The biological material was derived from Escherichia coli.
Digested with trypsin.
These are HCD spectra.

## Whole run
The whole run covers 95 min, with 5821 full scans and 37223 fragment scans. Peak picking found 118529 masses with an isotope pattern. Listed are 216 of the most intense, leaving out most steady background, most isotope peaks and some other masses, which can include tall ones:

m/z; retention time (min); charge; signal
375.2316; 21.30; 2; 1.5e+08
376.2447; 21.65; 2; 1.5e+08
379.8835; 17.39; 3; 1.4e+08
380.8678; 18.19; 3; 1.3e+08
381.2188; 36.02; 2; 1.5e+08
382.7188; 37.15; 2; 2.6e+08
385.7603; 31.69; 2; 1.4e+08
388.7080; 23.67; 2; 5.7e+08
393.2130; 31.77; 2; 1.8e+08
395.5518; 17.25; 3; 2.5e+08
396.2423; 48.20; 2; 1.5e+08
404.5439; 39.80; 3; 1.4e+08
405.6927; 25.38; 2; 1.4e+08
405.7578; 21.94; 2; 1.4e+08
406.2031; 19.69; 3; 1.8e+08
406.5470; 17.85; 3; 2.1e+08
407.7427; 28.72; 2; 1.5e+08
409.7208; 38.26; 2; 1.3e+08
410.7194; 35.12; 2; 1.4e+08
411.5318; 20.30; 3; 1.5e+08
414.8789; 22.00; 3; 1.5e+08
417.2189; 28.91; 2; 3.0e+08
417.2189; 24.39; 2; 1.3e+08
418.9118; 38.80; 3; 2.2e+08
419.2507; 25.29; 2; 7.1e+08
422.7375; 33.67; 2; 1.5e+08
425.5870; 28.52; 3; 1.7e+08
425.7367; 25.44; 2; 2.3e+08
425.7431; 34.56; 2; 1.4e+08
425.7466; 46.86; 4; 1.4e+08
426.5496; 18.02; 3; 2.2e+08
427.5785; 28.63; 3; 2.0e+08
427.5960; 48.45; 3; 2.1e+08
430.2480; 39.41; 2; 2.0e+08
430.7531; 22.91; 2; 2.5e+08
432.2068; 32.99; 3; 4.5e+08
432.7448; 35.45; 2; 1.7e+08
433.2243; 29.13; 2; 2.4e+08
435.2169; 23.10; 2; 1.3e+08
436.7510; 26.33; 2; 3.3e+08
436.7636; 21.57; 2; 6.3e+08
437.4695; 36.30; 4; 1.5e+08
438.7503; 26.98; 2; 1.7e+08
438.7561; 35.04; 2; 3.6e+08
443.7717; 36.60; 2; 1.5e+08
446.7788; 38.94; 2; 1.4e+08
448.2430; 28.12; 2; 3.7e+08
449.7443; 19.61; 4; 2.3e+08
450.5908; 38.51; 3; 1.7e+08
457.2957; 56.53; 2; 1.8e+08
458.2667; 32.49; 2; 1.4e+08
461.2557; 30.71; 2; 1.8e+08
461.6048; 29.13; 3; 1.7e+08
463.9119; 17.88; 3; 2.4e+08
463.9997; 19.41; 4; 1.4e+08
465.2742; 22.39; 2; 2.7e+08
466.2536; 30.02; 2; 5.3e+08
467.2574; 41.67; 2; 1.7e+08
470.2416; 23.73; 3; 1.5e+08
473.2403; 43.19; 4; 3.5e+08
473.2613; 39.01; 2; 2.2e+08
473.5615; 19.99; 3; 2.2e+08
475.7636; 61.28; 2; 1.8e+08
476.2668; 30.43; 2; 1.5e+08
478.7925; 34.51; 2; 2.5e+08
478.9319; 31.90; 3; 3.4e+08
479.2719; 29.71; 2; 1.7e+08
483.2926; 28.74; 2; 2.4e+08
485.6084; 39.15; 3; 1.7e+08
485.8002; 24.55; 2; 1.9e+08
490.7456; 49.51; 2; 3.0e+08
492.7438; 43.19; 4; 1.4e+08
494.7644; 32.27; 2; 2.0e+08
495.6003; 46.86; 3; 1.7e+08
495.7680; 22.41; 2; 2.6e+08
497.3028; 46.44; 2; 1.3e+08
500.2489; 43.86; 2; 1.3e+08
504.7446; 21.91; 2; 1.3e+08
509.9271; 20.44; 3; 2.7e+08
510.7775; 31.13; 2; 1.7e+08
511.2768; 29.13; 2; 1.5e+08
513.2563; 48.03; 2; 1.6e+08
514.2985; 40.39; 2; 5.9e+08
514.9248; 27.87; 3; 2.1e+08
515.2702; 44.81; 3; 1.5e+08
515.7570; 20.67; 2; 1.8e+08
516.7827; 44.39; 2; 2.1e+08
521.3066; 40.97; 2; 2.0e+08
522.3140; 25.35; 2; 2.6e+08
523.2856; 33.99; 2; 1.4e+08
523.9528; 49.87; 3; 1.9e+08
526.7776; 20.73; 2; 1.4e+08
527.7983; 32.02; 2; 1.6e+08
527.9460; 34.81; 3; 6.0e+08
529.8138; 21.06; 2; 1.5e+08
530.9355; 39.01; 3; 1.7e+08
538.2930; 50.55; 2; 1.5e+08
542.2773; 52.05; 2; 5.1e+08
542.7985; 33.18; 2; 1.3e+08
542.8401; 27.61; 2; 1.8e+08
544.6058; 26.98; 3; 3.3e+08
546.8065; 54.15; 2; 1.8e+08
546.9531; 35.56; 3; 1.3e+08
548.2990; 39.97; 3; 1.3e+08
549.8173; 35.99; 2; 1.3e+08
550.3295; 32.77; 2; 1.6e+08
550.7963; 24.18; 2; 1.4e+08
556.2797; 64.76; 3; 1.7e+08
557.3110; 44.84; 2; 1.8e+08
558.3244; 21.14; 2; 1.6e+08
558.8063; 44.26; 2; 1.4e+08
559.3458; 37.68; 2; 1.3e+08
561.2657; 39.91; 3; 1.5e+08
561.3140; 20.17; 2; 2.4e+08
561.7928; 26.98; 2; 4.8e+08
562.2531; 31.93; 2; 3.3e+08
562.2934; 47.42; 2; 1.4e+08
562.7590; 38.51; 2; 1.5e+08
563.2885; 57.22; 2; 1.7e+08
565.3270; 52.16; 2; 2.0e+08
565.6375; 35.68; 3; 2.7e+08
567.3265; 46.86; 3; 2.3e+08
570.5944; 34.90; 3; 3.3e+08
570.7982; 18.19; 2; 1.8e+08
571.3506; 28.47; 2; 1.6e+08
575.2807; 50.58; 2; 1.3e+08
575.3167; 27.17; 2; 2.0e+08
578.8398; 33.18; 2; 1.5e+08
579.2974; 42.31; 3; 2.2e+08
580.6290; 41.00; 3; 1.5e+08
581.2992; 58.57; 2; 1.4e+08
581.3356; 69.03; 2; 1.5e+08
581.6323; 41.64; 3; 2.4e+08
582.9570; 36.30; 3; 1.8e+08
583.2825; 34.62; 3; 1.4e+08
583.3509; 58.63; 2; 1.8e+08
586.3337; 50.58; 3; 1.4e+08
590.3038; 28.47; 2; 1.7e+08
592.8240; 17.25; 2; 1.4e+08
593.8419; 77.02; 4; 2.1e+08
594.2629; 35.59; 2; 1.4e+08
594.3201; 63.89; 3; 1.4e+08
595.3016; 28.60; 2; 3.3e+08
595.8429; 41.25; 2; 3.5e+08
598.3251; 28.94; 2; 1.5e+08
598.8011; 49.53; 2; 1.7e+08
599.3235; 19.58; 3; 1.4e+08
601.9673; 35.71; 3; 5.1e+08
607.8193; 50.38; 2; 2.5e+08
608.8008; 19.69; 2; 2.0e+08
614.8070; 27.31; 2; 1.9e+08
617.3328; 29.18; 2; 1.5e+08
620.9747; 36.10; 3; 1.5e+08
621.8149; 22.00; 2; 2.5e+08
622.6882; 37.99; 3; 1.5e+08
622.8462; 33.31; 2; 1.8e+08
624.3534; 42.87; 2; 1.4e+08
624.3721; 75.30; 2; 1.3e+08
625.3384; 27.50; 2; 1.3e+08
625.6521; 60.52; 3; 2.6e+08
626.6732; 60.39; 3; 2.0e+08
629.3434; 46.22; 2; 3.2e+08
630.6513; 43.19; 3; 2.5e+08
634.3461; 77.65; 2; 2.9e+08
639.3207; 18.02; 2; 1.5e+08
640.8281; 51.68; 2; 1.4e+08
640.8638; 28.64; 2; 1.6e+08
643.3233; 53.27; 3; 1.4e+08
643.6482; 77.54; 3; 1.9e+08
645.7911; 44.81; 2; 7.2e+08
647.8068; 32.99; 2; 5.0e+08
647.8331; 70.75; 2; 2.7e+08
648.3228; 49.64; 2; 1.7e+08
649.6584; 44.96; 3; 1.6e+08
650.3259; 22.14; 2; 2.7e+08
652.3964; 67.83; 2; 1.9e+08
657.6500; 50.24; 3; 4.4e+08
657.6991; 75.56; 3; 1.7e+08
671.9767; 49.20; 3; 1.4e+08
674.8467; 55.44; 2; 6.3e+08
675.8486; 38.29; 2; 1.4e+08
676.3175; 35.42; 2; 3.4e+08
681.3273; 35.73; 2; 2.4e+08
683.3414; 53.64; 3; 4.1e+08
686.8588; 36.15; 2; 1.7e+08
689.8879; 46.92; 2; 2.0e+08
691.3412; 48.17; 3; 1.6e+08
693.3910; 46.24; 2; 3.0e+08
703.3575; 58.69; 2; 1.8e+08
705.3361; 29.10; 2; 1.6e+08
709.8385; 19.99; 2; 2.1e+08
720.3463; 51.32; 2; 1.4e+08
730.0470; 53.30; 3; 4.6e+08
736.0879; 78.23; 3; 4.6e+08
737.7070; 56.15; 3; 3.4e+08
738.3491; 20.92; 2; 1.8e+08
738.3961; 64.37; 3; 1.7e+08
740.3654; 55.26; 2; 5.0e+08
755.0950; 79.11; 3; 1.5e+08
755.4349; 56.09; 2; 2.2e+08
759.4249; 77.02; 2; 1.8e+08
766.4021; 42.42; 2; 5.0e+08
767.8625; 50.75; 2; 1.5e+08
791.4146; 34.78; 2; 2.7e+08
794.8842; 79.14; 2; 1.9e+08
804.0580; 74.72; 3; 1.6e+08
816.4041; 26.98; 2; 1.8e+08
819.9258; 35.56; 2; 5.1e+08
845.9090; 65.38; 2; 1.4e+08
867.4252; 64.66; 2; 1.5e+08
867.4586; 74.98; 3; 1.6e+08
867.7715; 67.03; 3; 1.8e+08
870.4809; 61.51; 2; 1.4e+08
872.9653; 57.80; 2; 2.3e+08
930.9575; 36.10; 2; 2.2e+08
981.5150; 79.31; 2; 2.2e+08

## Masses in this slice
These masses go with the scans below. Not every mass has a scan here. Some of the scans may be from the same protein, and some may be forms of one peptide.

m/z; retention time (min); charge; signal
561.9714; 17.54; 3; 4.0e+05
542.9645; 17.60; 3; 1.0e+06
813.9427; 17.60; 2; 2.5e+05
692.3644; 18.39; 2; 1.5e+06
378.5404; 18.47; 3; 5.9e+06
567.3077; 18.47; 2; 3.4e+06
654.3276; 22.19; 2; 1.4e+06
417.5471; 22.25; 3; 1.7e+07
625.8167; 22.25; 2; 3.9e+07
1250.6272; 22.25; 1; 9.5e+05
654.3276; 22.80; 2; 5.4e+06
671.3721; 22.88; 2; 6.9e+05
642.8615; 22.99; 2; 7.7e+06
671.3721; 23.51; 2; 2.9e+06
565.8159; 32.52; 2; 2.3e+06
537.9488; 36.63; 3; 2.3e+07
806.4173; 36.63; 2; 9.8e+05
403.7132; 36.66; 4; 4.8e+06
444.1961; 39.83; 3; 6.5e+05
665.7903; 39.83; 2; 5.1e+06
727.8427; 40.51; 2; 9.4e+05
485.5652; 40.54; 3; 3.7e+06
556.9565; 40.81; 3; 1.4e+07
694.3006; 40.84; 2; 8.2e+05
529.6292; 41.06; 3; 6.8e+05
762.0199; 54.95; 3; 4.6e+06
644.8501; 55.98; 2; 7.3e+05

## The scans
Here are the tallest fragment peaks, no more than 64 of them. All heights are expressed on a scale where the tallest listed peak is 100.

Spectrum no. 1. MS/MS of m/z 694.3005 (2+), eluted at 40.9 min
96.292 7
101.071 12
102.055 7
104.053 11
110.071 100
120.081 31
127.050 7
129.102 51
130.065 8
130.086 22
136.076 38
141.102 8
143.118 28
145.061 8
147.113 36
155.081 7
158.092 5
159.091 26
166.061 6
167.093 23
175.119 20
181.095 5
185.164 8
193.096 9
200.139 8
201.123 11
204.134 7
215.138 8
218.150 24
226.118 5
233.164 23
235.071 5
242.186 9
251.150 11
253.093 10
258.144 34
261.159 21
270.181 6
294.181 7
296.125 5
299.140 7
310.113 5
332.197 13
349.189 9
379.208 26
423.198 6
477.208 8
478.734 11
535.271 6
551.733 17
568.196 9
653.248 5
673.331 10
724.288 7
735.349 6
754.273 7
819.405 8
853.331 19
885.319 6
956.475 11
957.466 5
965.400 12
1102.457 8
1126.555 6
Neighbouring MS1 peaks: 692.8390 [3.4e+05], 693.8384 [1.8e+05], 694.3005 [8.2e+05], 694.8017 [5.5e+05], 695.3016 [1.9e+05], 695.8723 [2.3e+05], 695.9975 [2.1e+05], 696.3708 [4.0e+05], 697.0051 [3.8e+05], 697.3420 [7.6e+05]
Peptide: [+57.0215]-DLHDDAEWMAK
Match confidence: 65%
Other possibilities: D[+57.0215]LHDDAEWMAK (confidence 5%); something unlisted (confidence 30%)
Explained peaks, taking the likeliest candidate:
y(1) 147.113
y(2) 218.150
y(3) 349.189
y(4) 535.271
y(6) 735.349
y(8) 965.400
y(9) 1102.457
y(9)^2 551.733
b(3) 423.198
b(5) 653.248
b(6) 724.288
b(7) 853.331
y(1)-H2O 129.102
y(1)-NH3 130.086
y(2)-H2O 200.139
y(2)-NH3 201.123
a(1) 145.061
a(2) 258.144
internal-LH 251.150
internal-HD 253.093
E immonium 102.055
M immonium 104.053
H immonium 110.071
W immonium 159.091

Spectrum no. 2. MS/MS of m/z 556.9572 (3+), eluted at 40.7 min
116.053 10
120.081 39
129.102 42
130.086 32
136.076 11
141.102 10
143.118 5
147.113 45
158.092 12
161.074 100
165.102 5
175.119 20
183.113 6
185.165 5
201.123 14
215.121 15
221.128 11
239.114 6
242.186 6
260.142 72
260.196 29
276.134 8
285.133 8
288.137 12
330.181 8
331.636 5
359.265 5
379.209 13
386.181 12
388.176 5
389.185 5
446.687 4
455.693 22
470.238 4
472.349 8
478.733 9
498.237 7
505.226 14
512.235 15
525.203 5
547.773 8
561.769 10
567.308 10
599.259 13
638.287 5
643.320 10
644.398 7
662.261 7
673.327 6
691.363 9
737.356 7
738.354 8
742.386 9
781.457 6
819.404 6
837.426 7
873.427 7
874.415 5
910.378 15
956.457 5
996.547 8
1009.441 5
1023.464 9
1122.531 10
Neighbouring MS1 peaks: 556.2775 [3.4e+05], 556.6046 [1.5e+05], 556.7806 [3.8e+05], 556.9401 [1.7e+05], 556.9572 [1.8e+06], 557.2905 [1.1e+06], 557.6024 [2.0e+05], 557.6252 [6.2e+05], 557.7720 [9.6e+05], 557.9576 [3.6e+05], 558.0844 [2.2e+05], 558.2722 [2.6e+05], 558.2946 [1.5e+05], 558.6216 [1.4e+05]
Peptide: [+57.0215]-MVTFHTNHGDIVIK
Match confidence: 70%
Other possibilities: something unlisted (confidence 30%)
Explained peaks:
y(1) 147.113
y(2) 260.196
y(3) 359.265
y(4) 472.349
y(6) 644.398
y(7) 781.457
y(9) 996.547
y(10)^2 567.308
y(12)^2 691.363
b(2) 288.137
b(3) 389.185
b(10)^2 599.259
y(1)-H2O 129.102
y(1)-NH3 130.086
y(2)-H2O 242.186
a(1) 161.074
a(2) 260.142
internal-VT-H2O 183.113
internal-VT 201.123
internal-HT 239.114
internal-FH 285.133
internal-TFH 386.181
F immonium 120.081

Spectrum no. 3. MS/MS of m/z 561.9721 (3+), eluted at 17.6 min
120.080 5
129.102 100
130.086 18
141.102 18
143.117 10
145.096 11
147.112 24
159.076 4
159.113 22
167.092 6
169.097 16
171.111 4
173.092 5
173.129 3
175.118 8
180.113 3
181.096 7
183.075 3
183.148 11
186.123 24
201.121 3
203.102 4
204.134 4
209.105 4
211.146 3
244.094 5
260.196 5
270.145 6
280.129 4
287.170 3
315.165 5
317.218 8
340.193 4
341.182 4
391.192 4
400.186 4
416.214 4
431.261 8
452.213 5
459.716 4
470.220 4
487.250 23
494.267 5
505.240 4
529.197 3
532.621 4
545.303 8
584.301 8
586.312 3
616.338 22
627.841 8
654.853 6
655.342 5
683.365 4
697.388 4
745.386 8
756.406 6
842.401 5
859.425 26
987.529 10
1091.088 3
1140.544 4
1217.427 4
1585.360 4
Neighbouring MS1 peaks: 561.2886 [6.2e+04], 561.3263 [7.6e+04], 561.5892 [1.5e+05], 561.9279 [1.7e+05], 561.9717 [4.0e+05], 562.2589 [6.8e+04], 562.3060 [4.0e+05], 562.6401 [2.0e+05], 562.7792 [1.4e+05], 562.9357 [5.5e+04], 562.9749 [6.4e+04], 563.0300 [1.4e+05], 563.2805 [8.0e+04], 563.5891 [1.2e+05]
Peptide: ATK[+57.0215]EPIKNEANNGLK
Match confidence: 50%
Other possibilities: [+57.0215]-ATKEPIKNEANNGLK (confidence 25%); something unlisted (confidence 25%)
Explained peaks, taking the likeliest candidate:
y(1) 147.112
y(2) 260.196
y(3) 317.218
y(3)^2 159.113
y(4) 431.261
y(5) 545.303
y(6) 616.338
y(7) 745.386
y(8) 859.425
y(9) 987.529
y(9)^2 494.267
y(13)^2 756.406
b(2) 173.092
b(4) 487.250
b(5) 584.301
b(6) 697.388
y(1)-H2O 129.102
y(1)-NH3 130.086
y(8)-NH3 842.401
y(12)-H2O^2 654.853
y(12)-NH3^2 655.342
b(3)-H2O 340.193
b(3)-NH3 341.182
b(4)-NH3 470.220
a(2) 145.096
internal-GL-CO 143.117
internal-GL 171.111
internal-NE 244.094
internal-TK[+57.0215] 287.170
internal-K[+57.0215]E 315.165
internal-TK[+57.0215]E 416.214

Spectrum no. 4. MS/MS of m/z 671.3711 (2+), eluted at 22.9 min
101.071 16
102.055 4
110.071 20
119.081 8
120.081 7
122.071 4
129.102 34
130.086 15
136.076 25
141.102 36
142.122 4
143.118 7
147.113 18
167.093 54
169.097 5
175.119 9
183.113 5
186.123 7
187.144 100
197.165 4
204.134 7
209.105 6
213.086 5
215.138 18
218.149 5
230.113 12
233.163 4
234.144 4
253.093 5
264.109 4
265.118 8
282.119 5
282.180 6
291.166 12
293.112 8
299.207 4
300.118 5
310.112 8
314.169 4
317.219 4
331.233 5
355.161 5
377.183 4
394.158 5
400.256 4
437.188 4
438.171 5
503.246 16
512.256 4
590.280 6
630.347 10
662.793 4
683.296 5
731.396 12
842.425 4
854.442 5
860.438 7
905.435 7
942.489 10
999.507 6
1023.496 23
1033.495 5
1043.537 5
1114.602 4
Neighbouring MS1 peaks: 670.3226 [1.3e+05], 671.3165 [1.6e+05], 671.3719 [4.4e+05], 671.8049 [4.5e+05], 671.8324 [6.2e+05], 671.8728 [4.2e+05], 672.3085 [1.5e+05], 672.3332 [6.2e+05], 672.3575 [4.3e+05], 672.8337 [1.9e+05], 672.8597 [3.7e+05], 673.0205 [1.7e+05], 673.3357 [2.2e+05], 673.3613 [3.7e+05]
Peptide: K[+57.0215]LTPEQAEQIK
Match confidence: 30%
Other possibilities: [+57.0215]-KLTPEQAEQIK (confidence 10%); something unlisted (confidence 60%)
Explained peaks, taking the likeliest candidate:
y(1) 147.113
y(8) 942.489
y(9) 1043.537
b(2) 299.207
b(3) 400.256
y(1)-H2O 129.102
y(1)-NH3 130.086
b(2)-NH3 282.180
Q immonium 101.071
E immonium 102.055

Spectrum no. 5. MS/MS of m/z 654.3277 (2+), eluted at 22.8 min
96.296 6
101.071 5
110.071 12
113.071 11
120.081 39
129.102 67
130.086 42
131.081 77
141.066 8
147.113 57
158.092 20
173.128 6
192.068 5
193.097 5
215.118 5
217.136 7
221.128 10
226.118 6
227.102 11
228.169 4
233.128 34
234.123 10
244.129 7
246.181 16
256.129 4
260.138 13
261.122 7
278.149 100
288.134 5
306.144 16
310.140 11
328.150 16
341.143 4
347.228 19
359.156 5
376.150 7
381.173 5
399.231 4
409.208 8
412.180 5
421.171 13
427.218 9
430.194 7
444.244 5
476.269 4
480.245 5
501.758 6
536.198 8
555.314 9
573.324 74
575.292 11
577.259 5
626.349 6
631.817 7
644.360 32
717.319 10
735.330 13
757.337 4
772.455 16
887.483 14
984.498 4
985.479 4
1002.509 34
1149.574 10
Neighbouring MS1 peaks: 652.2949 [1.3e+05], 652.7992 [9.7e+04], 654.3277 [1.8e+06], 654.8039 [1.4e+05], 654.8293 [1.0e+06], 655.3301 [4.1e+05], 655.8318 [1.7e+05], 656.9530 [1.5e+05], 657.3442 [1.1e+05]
Peptide: [+57.0215]-TFDDKAPETVK
Match confidence: 85%
Other possibilities: something unlisted (confidence 15%)
Explained peaks:
y(1) 147.113
y(2) 246.181
y(3) 347.228
y(4) 476.269
y(5) 573.324
y(6) 644.360
y(7) 772.455
y(8) 887.483
y(8)^2 444.244
y(9) 1002.509
y(9)^2 501.758
y(10) 1149.574
y(10)^2 575.292
b(2) 306.144
b(3) 421.171
b(4) 536.198
b(6) 735.330
y(1)-H2O 129.102
y(1)-NH3 130.086
y(2)-H2O 228.169
y(5)-H2O 555.314
y(6)-H2O 626.349
y(9)-H2O 984.498
y(9)-NH3 985.479
b(2)-H2O 288.134
b(6)-H2O 717.319
a(1) 131.081
a(2) 278.149
internal-PE 227.102
internal-DK 244.129
internal-PET-H2O 310.140
internal-PET 328.150
internal-DDK 359.156
internal-PETV 427.218
internal-DDKA 430.194
F immonium 120.081

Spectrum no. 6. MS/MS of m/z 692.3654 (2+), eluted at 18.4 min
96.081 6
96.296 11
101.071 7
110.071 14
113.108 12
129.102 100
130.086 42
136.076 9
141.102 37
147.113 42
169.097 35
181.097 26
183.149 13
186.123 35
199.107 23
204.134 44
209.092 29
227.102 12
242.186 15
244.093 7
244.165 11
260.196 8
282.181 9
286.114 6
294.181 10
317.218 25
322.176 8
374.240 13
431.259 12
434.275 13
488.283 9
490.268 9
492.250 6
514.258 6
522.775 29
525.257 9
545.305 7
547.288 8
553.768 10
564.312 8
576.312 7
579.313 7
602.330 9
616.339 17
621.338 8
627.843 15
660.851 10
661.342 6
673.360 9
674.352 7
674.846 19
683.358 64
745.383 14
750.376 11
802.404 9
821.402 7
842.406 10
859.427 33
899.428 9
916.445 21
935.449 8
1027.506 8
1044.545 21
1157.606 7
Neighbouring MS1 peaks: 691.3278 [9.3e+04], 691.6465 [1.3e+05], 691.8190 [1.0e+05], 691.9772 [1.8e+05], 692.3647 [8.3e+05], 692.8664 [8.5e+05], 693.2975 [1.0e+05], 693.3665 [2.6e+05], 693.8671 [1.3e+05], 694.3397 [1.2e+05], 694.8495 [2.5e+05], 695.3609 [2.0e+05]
Peptide: EPIK[+57.0215]NEANNGLK
Match confidence: 55%
Other possibilities: EPIKNE[+57.0215]ANNGLK (confidence 20%); something unlisted (confidence 25%)
Explained peaks, taking the likeliest candidate:
y(1) 147.113
y(2) 260.196
y(3) 317.218
y(4) 431.259
y(5) 545.305
y(6) 616.339
y(7) 745.383
y(8) 859.427
y(9) 1044.545
y(9)^2 522.775
y(10)^2 579.313
y(11)^2 627.843
b(2) 227.102
y(1)-H2O 129.102
y(1)-NH3 130.086
y(2)-H2O 242.186
y(8)-NH3 842.406
y(9)-NH3 1027.506
y(9)-NH3^2 514.258
b(2)-H2O 209.092
b(3)-H2O 322.176
b(5)-H2O 621.338
b(6)-H2O 750.376
b(8)-H2O 935.449
b(9)-H2O^2 525.257
b(10)-H2O^2 553.768
a(2) 199.107
p-H2O^2 683.358
internal-NE 244.093
internal-NNG 286.114

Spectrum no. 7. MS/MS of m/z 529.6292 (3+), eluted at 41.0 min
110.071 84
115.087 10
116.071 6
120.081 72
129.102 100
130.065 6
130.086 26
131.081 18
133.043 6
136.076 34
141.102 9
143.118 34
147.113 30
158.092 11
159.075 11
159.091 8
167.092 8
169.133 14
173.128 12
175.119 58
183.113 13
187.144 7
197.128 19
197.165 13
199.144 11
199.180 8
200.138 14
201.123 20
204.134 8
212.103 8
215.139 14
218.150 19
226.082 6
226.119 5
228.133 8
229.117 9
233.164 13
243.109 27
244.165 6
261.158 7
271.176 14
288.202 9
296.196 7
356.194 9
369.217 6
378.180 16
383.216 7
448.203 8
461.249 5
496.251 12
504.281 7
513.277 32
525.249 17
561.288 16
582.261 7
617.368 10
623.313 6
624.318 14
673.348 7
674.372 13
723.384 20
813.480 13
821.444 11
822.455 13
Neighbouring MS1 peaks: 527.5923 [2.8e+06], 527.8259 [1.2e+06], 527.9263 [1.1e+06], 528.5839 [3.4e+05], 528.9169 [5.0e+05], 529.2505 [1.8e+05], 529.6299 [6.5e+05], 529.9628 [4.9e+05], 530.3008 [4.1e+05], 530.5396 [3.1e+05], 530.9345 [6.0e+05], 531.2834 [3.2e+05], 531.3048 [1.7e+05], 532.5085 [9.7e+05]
Peptide: KILDASHVVVFC[+57.0215]AK
Match confidence: 99%
Explained peaks:
y(1) 147.113
y(2) 218.150
y(3) 378.180
y(4) 525.249
y(5) 624.318
y(6) 723.384
y(7) 822.455
y(12)^2 673.348
b(7)^2 383.216
y(1)-H2O 129.102
y(1)-NH3 130.086
y(2)-H2O 200.138
y(2)-NH3 201.123
b(3)-H2O^2 169.133
H immonium 110.071
F immonium 120.081
C(cam) immonium 133.043

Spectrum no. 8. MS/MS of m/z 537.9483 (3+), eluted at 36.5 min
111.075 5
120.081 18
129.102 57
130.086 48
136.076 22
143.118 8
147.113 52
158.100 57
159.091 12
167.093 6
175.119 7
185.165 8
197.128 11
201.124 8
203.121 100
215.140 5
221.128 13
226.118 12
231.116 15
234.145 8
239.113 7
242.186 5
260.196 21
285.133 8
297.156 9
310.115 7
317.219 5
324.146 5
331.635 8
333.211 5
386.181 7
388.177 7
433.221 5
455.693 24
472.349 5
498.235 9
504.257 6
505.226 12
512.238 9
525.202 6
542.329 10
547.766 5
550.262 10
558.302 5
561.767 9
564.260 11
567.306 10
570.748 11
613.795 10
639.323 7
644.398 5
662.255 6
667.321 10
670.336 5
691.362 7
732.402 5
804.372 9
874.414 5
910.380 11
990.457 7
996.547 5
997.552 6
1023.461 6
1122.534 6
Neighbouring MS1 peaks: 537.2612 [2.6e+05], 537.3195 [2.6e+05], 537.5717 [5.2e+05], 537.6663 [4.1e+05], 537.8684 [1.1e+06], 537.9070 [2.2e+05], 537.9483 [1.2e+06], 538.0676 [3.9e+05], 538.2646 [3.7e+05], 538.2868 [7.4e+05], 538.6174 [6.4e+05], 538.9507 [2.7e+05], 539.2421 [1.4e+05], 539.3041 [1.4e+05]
Peptide: MVTFHTNHGDIVIK
Match confidence: 99%
Explained peaks:
y(1) 147.113
y(2) 260.196
y(4) 472.349
y(6) 644.398
y(9) 996.547
y(10)^2 567.306
y(12)^2 691.362
b(2) 231.116
b(10)^2 570.748
y(1)-H2O 129.102
y(1)-NH3 130.086
y(2)-H2O 242.186
y(10)-H2O^2 558.302
a(2) 203.121
internal-HGD 310.115
internal-TFH 386.181
F immonium 120.081
y(9) iso1 997.552

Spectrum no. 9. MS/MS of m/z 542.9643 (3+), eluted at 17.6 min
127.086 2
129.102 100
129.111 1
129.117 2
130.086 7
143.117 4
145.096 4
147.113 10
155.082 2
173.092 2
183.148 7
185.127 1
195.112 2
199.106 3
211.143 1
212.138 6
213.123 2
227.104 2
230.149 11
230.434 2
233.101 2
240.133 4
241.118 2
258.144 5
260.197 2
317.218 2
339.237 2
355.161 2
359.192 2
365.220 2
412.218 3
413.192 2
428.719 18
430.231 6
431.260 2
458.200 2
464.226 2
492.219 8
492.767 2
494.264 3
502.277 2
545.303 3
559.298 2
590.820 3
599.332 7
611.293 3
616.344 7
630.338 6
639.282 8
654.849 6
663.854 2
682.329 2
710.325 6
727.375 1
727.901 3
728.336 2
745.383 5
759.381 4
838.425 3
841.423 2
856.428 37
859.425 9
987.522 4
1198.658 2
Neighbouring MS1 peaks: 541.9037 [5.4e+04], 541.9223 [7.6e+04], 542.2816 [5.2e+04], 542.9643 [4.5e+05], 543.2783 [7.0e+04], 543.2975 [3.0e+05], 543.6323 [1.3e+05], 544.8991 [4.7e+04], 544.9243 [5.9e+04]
Peptide: ATKEPIKNEANNGLK
Match confidence: 99%
Explained peaks:
y(1) 147.113
y(2) 260.197
y(3) 317.218
y(4) 431.260
y(5) 545.303
y(6) 616.344
y(7) 745.383
y(8) 859.425
y(9) 987.522
y(9)^2 494.264
y(11)^2 599.332
y(12)^2 663.854
y(13)^2 727.901
b(2) 173.092
b(4) 430.231
y(1)-H2O 129.102
y(1)-NH3 130.086
y(7)-H2O 727.375
y(8)-H2O 841.423
y(11)-NH3^2 590.820
y(12)-H2O^2 654.849
b(2)-H2O 155.082
b(4)-H2O 412.218
a(2) 145.096
internal-PIK 339.237
internal-TKE 359.192

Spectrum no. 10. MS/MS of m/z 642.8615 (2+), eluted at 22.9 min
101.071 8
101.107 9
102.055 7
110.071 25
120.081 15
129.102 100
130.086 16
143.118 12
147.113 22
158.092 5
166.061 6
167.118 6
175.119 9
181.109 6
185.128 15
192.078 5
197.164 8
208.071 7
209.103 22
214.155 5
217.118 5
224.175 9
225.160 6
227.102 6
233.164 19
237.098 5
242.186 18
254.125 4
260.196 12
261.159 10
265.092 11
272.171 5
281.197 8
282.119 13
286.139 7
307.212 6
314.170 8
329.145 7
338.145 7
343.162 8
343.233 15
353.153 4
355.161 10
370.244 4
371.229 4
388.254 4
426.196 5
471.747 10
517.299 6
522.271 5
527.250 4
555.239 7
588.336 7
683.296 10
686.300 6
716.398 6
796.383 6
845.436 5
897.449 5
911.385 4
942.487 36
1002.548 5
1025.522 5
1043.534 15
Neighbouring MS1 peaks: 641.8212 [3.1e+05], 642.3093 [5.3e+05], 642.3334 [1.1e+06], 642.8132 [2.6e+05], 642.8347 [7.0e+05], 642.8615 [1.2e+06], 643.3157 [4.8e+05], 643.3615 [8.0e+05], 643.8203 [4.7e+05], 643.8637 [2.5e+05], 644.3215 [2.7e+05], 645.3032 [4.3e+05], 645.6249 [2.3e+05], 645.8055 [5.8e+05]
Peptide: KLTPEQAEQIK
Match confidence: 99%
Explained peaks:
y(1) 147.113
y(2) 260.196
y(3) 388.254
y(4) 517.299
y(5) 588.336
y(6) 716.398
y(7) 845.436
y(8) 942.487
y(8)^2 471.747
y(9) 1043.534
y(9)^2 522.271
b(2) 242.186
b(3) 343.233
b(9) 1025.522
y(1)-H2O 129.102
y(1)-NH3 130.086
y(3)-H2O 370.244
y(3)-NH3 371.229
b(2)-H2O 224.175
b(2)-NH3 225.160
a(1) 101.107
internal-EQA 329.145
internal-PEQ 355.161
internal-PEQA 426.196
internal-PEQAE 555.239
internal-PEQAEQ 683.296
Q immonium 101.071
E immonium 102.055

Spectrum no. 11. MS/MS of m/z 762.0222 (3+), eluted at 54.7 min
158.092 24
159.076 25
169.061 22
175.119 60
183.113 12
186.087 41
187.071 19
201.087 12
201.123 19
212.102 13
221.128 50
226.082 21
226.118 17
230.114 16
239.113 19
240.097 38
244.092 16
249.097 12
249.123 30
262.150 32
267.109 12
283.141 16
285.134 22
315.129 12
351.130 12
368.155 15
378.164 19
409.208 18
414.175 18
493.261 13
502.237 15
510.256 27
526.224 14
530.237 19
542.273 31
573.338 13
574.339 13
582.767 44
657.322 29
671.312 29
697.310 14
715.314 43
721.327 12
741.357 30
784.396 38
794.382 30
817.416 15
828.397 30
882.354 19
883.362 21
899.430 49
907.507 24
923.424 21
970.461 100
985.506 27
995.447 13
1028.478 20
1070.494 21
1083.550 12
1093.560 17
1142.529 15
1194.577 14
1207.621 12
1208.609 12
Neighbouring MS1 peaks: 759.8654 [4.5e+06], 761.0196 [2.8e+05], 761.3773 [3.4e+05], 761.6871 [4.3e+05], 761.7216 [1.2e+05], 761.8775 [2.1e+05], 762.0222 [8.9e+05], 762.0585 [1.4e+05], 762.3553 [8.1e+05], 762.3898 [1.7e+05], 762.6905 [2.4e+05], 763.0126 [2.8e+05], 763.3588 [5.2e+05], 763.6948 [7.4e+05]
Peptide: SASFHGQLAENAFEHFTFDK at M+1
Match confidence: 99%
Explained peaks:
y(3) 409.208
y(4) 510.256
y(5) 657.322
y(6) 794.382
y(7) 923.424
y(8) 1070.494
b(2) 159.076
b(5) 530.237
b(7) 715.314
b(8) 828.397
b(9) 899.430
b(10) 1028.478
b(11) 1142.529
b(7)-H2O 697.310
a(5) 502.237
internal-AEN 315.129
internal-FEH 414.175

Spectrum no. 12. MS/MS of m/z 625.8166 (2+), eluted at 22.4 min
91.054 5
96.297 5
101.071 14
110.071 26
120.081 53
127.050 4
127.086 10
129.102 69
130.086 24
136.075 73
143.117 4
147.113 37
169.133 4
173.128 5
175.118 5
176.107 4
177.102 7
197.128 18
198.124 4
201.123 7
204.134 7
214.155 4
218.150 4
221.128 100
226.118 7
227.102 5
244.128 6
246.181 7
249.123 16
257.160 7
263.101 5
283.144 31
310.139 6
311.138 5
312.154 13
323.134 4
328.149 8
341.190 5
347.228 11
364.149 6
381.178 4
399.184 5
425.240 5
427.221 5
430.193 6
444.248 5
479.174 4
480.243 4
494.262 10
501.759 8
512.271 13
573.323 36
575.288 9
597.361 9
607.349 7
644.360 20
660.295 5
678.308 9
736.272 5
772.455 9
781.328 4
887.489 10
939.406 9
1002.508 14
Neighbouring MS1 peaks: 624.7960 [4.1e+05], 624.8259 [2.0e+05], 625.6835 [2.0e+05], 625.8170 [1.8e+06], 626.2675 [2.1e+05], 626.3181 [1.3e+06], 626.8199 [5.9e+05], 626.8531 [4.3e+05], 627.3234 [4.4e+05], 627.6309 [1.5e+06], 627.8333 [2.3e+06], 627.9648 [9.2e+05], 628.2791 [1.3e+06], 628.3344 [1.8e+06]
Against scan 5, the neutral mass is about 57.02 Da lighter. Shared peaks include scan 5's y(5), y(6), y(7), y(8), y(8)^2, y(9), y(9)^2 and y(10)^2. Shifted by that mass: scan 5's b(2) to 249.123, b(3) to 364.149, b(4) to 479.174, b(6) to 678.308.
Peptide: TFDDKAPETVK
Match confidence: 99%
Explained peaks:
y(1) 147.113
y(2) 246.181
y(3) 347.228
y(5) 573.323
y(6) 644.360
y(7) 772.455
y(8) 887.489
y(8)^2 444.248
y(9) 1002.508
y(9)^2 501.759
y(10)^2 575.288
b(2) 249.123
b(3) 364.149
b(4) 479.174
b(6) 678.308
y(1)-H2O 129.102
y(1)-NH3 130.086
b(6)-H2O 660.295
a(2) 221.128
internal-TV-CO 173.128
internal-TV 201.123
internal-PE 227.102
internal-DK 244.128
internal-FD 263.101
internal-PET-H2O 310.139
internal-PET 328.149
internal-APET 399.184
internal-DDKA 430.193
F immonium 120.081

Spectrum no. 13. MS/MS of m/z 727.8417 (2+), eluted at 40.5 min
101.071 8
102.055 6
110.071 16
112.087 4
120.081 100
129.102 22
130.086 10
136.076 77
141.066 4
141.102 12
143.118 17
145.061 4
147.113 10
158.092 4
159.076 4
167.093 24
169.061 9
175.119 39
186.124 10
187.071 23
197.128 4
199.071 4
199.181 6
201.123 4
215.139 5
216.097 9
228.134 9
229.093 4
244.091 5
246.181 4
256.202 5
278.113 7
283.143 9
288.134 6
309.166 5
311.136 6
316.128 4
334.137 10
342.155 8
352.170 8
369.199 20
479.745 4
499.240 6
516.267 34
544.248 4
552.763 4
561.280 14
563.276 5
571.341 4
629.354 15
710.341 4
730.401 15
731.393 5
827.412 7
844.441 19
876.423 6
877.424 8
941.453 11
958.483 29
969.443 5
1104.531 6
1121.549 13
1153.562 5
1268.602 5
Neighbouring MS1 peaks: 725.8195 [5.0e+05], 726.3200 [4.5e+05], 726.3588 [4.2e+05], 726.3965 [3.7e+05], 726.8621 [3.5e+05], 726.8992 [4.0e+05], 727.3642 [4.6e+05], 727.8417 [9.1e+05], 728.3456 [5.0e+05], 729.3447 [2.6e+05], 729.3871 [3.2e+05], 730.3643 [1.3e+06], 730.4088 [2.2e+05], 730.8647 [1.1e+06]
Peptide: EGFYNNTIFH[+57.0215]R
Match confidence: 90%
Explained peaks:
y(1) 175.119
y(2) 369.199
y(3) 516.267
y(4) 629.354
y(5) 730.401
y(6) 844.441
y(7) 958.483
y(7)^2 479.745
y(8) 1121.549
y(8)^2 561.280
y(9) 1268.602
b(2) 187.071
b(3) 334.137
y(1)-NH3 158.092
y(2)-NH3 352.170
y(3)-NH3 499.240
y(6)-NH3 827.412
y(7)-NH3 941.453
y(8)-NH3 1104.531
y(8)-NH3^2 552.763
b(2)-H2O 169.061
b(3)-H2O 316.128
a(1) 102.055
a(2) 159.076
internal-TI-H2O 197.128
internal-TI 215.139
internal-NT 216.097
internal-NN 229.093
internal-YN 278.113
internal-FY-CO 283.143
internal-FY 311.136
internal-FH[+57.0215] 342.155
H immonium 110.071
R-NH3 immonium 112.087
F immonium 120.081
Y immonium 136.076

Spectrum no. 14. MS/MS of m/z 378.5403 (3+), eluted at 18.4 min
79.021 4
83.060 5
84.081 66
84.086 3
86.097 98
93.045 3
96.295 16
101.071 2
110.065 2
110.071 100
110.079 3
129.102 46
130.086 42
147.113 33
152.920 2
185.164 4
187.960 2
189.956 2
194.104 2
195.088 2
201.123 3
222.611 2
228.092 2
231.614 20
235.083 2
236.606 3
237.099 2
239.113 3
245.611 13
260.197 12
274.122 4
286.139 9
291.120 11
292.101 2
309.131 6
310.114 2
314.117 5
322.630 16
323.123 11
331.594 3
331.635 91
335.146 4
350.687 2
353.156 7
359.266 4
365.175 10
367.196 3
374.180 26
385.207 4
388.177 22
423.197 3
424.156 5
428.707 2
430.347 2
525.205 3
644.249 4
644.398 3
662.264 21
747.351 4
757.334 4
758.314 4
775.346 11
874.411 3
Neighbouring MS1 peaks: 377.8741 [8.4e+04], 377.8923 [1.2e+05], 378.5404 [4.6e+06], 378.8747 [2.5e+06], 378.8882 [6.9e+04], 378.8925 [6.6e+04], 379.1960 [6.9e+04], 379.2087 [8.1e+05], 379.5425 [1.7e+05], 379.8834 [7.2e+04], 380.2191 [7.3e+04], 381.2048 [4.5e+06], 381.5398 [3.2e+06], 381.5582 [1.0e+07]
Against scan 8, the neutral mass is about 478.22 Da lighter. Recurring here: scan 8's y(1), y(2) and y(6). Moved by the same mass, divided by the ion's charge: that scan's b(10)^2 to 331.635 (b(6)^2 here).
Peptide: HTNHGDIVIK
Match confidence: 99%
Explained peaks:
y(1) 147.113
y(2) 260.197
y(3) 359.266
y(6) 644.398
b(2) 239.113
b(3) 353.156
b(4)^2 245.611
b(5)^2 274.122
b(6) 662.264
b(6)^2 331.635
b(7) 775.346
b(7)^2 388.177
b(8) 874.411
y(1)-H2O 129.102
y(1)-NH3 130.086
b(3)-H2O 335.146
b(4)-H2O^2 236.606
b(4)-NH3^2 237.099
b(6)-H2O 644.249
b(6)-H2O^2 322.630
b(6)-NH3^2 323.123
b(7)-H2O 757.334
b(7)-NH3 758.314
b(8)-H2O^2 428.707
a(7) 747.351
internal-HG 195.088
internal-GDI 286.139
internal-NHG 309.131
internal-HGD 310.114
internal-GDIV 385.207
internal-HGDI 423.197
internal-NHGD 424.156
K-NH3 immonium 84.081
L/I immonium 86.097
H immonium 110.071

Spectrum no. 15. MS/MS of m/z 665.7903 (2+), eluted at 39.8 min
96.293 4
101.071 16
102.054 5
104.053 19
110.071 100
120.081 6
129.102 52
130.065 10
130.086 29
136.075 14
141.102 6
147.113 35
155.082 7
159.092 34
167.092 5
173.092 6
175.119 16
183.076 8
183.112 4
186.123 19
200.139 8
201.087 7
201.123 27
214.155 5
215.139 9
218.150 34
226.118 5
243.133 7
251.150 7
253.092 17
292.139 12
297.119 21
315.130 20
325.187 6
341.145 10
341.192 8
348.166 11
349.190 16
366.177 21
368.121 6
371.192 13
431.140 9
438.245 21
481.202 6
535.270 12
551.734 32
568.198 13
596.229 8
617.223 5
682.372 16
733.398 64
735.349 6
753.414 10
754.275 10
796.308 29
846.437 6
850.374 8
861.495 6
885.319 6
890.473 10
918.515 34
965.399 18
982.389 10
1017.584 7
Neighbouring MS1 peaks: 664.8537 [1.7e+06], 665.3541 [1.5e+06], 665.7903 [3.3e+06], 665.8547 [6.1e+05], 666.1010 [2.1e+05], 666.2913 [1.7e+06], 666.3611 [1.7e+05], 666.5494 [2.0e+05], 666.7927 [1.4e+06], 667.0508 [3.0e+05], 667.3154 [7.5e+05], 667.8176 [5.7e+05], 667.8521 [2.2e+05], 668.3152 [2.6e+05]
Peptide: DLHDDAEWMAK
Match confidence: 99%
Explained peaks:
y(1) 147.113
y(2) 218.150
y(3) 349.190
y(4) 535.270
y(6) 735.349
y(7) 850.374
y(8) 965.399
y(9)^2 551.734
b(3) 366.177
b(4) 481.202
b(5) 596.229
b(7) 796.308
b(8) 982.389
y(1)-H2O 129.102
y(1)-NH3 130.086
y(2)-H2O 200.139
b(3)-H2O 348.166
a(2) 201.123
internal-AE-CO 173.092
internal-AE-H2O 183.076
internal-AE 201.087
internal-LH 251.150
internal-HD 253.092
internal-HDD 368.121
internal-DDAE 431.140
E immonium 102.054
M immonium 104.053
H immonium 110.071
W immonium 159.092

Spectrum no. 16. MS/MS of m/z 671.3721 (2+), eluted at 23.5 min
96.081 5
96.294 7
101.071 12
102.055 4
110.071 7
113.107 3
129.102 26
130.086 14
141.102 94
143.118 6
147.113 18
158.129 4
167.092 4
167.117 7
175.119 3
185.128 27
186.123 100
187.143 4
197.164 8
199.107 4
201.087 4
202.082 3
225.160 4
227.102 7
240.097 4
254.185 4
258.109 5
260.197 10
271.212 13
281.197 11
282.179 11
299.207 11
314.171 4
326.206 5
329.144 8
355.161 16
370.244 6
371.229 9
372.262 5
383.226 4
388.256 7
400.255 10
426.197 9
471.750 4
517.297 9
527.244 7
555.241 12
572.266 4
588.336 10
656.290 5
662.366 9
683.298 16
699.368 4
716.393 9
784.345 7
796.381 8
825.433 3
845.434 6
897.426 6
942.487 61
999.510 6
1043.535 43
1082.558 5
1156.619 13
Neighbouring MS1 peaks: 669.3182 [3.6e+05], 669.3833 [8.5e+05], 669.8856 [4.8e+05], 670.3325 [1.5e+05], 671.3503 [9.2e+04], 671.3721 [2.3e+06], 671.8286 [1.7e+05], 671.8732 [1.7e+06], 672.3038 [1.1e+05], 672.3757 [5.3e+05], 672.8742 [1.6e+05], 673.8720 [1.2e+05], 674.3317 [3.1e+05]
Compared with scan 10, the neutral mass is about 57.02 Da heavier. Recurring here: that scan's y(3), y(4), y(5), y(6), y(7), y(8), y(8)^2 and y(9). Shifted by that mass: that scan's b(2) to 299.207, b(3) to 400.255.
Peptide: [+57.0215]-KLTPEQAEQIK
Match confidence: 80%
Other possibilities: K[+57.0215]LTPEQAEQIK (confidence 10%)
Explained peaks, taking the likeliest candidate:
y(1) 147.113
y(2) 260.197
y(3) 388.256
y(4) 517.297
y(5) 588.336
y(6) 716.393
y(7) 845.434
y(8) 942.487
y(8)^2 471.750
y(9) 1043.535
y(10) 1156.619
b(1) 186.123
b(2) 299.207
b(3) 400.255
y(1)-H2O 129.102
y(1)-NH3 130.086
y(3)-H2O 370.244
y(3)-NH3 371.229
y(6)-NH3 699.368
b(2)-H2O 281.197
b(2)-NH3 282.179
b(3)-NH3 383.226
a(1) 158.129
a(2) 271.212
a(3) 372.262
p-H2O^2 662.366
internal-TP 199.107
internal-AE 201.087
internal-PE 227.102
internal-EQ-H2O 240.097
internal-EQ 258.109
internal-EQA 329.144
internal-PEQ 355.161
internal-PEQA 426.197
internal-PEQAE 555.241
internal-PEQAEQ 683.298
Q immonium 101.071
E immonium 102.055

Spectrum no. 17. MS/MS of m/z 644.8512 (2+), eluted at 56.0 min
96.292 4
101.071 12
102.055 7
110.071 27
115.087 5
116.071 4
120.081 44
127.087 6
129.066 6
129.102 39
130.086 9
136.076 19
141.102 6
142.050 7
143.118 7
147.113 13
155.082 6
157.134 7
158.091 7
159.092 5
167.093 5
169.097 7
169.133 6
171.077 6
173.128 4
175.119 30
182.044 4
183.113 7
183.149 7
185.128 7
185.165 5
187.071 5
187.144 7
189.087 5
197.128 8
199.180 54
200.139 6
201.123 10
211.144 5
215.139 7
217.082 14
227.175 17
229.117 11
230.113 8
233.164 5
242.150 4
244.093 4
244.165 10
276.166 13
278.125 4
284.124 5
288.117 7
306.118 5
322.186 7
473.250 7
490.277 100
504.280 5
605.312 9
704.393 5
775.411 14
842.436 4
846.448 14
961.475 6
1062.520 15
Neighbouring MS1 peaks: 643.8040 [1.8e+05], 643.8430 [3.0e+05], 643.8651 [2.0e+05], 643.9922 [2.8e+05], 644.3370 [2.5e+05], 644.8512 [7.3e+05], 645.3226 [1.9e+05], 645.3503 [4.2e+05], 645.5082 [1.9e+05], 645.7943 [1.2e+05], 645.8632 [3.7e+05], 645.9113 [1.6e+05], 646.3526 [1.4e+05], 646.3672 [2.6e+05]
Peptide: LITDAGIDPAFR
Match confidence: 99%
Explained peaks:
y(1) 175.119
y(2) 322.186
y(4) 490.277
y(7) 775.411
y(8) 846.448
y(9) 961.475
y(10) 1062.520
b(2) 227.175
y(1)-NH3 158.091
y(4)-NH3 473.250
a(2) 199.180
internal-AG-CO 101.071
internal-AG 129.066
internal-PA-CO 141.102
internal-PA 169.097
internal-DA 187.071
internal-IT-CO 187.144
internal-TD-CO 189.087
internal-IT-H2O 197.128
internal-ID-CO 201.123
internal-IT 215.139
internal-TD 217.082
internal-ID 229.117
internal-AGI 242.150
internal-DAG 244.093
internal-DPA 284.124
internal-TDA 288.117
F immonium 120.081

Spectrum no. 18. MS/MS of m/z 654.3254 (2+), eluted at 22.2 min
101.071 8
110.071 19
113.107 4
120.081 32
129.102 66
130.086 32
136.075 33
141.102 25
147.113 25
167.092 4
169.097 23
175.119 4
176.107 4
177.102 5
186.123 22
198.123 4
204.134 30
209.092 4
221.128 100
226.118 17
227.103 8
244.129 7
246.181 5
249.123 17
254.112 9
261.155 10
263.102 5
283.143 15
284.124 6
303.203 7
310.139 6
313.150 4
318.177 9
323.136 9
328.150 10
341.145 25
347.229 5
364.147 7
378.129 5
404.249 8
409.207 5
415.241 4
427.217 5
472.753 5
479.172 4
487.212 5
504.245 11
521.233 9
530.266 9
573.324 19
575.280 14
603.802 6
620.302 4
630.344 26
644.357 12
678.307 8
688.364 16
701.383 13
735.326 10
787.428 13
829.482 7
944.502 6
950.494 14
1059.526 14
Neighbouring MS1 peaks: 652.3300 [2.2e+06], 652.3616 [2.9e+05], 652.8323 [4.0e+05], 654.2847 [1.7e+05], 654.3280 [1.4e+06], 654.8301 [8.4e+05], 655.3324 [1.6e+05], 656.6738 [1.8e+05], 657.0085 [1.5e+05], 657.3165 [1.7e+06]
Peptide: TFDDKAPE[+57.0215]TVK
Match confidence: 35%
Other possibilities: TFDDK[+57.0215]APETVK (confidence 35%); something unlisted (confidence 30%)
Explained peaks, taking the likeliest candidate:
y(1) 147.113
y(2) 246.181
y(3) 347.229
y(5) 630.344
y(6) 701.383
y(7) 829.482
y(7)^2 415.241
y(8) 944.502
y(8)^2 472.753
y(9) 1059.526
y(9)^2 530.266
y(10)^2 603.802
b(2) 249.123
b(3) 364.147
b(4) 479.172
b(6) 678.307
y(1)-H2O 129.102
y(1)-NH3 130.086
a(2) 221.128
internal-FDD 378.129
F immonium 120.081

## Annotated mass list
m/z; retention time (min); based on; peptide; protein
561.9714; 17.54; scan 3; ATK[+57.0215]EPIKNEANNGLK (only a guess); ppiB, if the peptide is right
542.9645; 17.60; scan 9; ATKEPIKNEANNGLK; ppiB
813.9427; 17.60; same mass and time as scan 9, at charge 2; ATKEPIKNEANNGLK; ppiB
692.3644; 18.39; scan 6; EPIK[+57.0215]NEANNGLK (uncertain); ppiB, if the peptide is right
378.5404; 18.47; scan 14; HTNHGDIVIK; ppiB
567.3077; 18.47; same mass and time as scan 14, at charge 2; HTNHGDIVIK; ppiB
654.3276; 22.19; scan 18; TFDDKAPE[+57.0215]TVK (only a guess); ppiB, if the peptide is right
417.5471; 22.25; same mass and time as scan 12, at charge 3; TFDDKAPETVK; ppiB
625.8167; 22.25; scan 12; TFDDKAPETVK; ppiB
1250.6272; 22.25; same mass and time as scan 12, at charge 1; TFDDKAPETVK; ppiB
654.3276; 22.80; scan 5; [+57.0215]-TFDDKAPETVK; ppiB
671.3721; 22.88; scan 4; K[+57.0215]LTPEQAEQIK (only a guess); nfsB, if the peptide is right
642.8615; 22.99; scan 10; KLTPEQAEQIK; nfsB
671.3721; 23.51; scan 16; [+57.0215]-KLTPEQAEQIK (site uncertain); nfsB
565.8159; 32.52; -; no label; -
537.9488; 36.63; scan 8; MVTFHTNHGDIVIK; ppiB
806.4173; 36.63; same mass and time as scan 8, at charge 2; MVTFHTNHGDIVIK; ppiB
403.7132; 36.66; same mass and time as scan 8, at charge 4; MVTFHTNHGDIVIK; ppiB
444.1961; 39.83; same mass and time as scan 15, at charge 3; DLHDDAEWMAK; nfsB
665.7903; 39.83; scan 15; DLHDDAEWMAK; nfsB
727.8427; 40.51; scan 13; EGFYNNTIFH[+57.0215]R; ppiB
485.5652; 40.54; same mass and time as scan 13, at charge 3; EGFYNNTIFH[+57.0215]R; ppiB
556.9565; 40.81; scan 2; [+57.0215]-MVTFHTNHGDIVIK (uncertain); ppiB, if the peptide is right
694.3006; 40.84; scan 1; [+57.0215]-DLHDDAEWMAK (uncertain); nfsB, if the peptide is right
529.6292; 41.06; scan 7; KILDASHVVVFC[+57.0215]AK; a variant or close relative of nfsB
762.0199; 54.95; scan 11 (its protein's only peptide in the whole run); SASFHGQLAENAFEHFTFDK at M+1; srlR (rests on one peptide)
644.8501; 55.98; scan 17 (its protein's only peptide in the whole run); LITDAGIDPAFR; srlR (rests on one peptide)

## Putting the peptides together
- Scans 5, 8, 9, 12, 13 and 14: 5 peptides of Peptidyl-prolyl cis-trans isomerase B (ppiB, P23869). These scans cover residues 1-25, 33-43 and 63-77 of its 164 residues. Scans 2, 3, 6 and 18 may belong here too.
- Scans 7, 10, 15 and 16: 3 peptides of Oxygen-insensitive NAD(P)H nitroreductase (nfsB, P38489) or of its close relatives. Scans 1 and 4 may belong here too.
- Scans 11 and 17: 2 peptides of Glucitol operon repressor (srlR, P15082). These scans cover residues 149-168 and 228-239 of its 257 residues.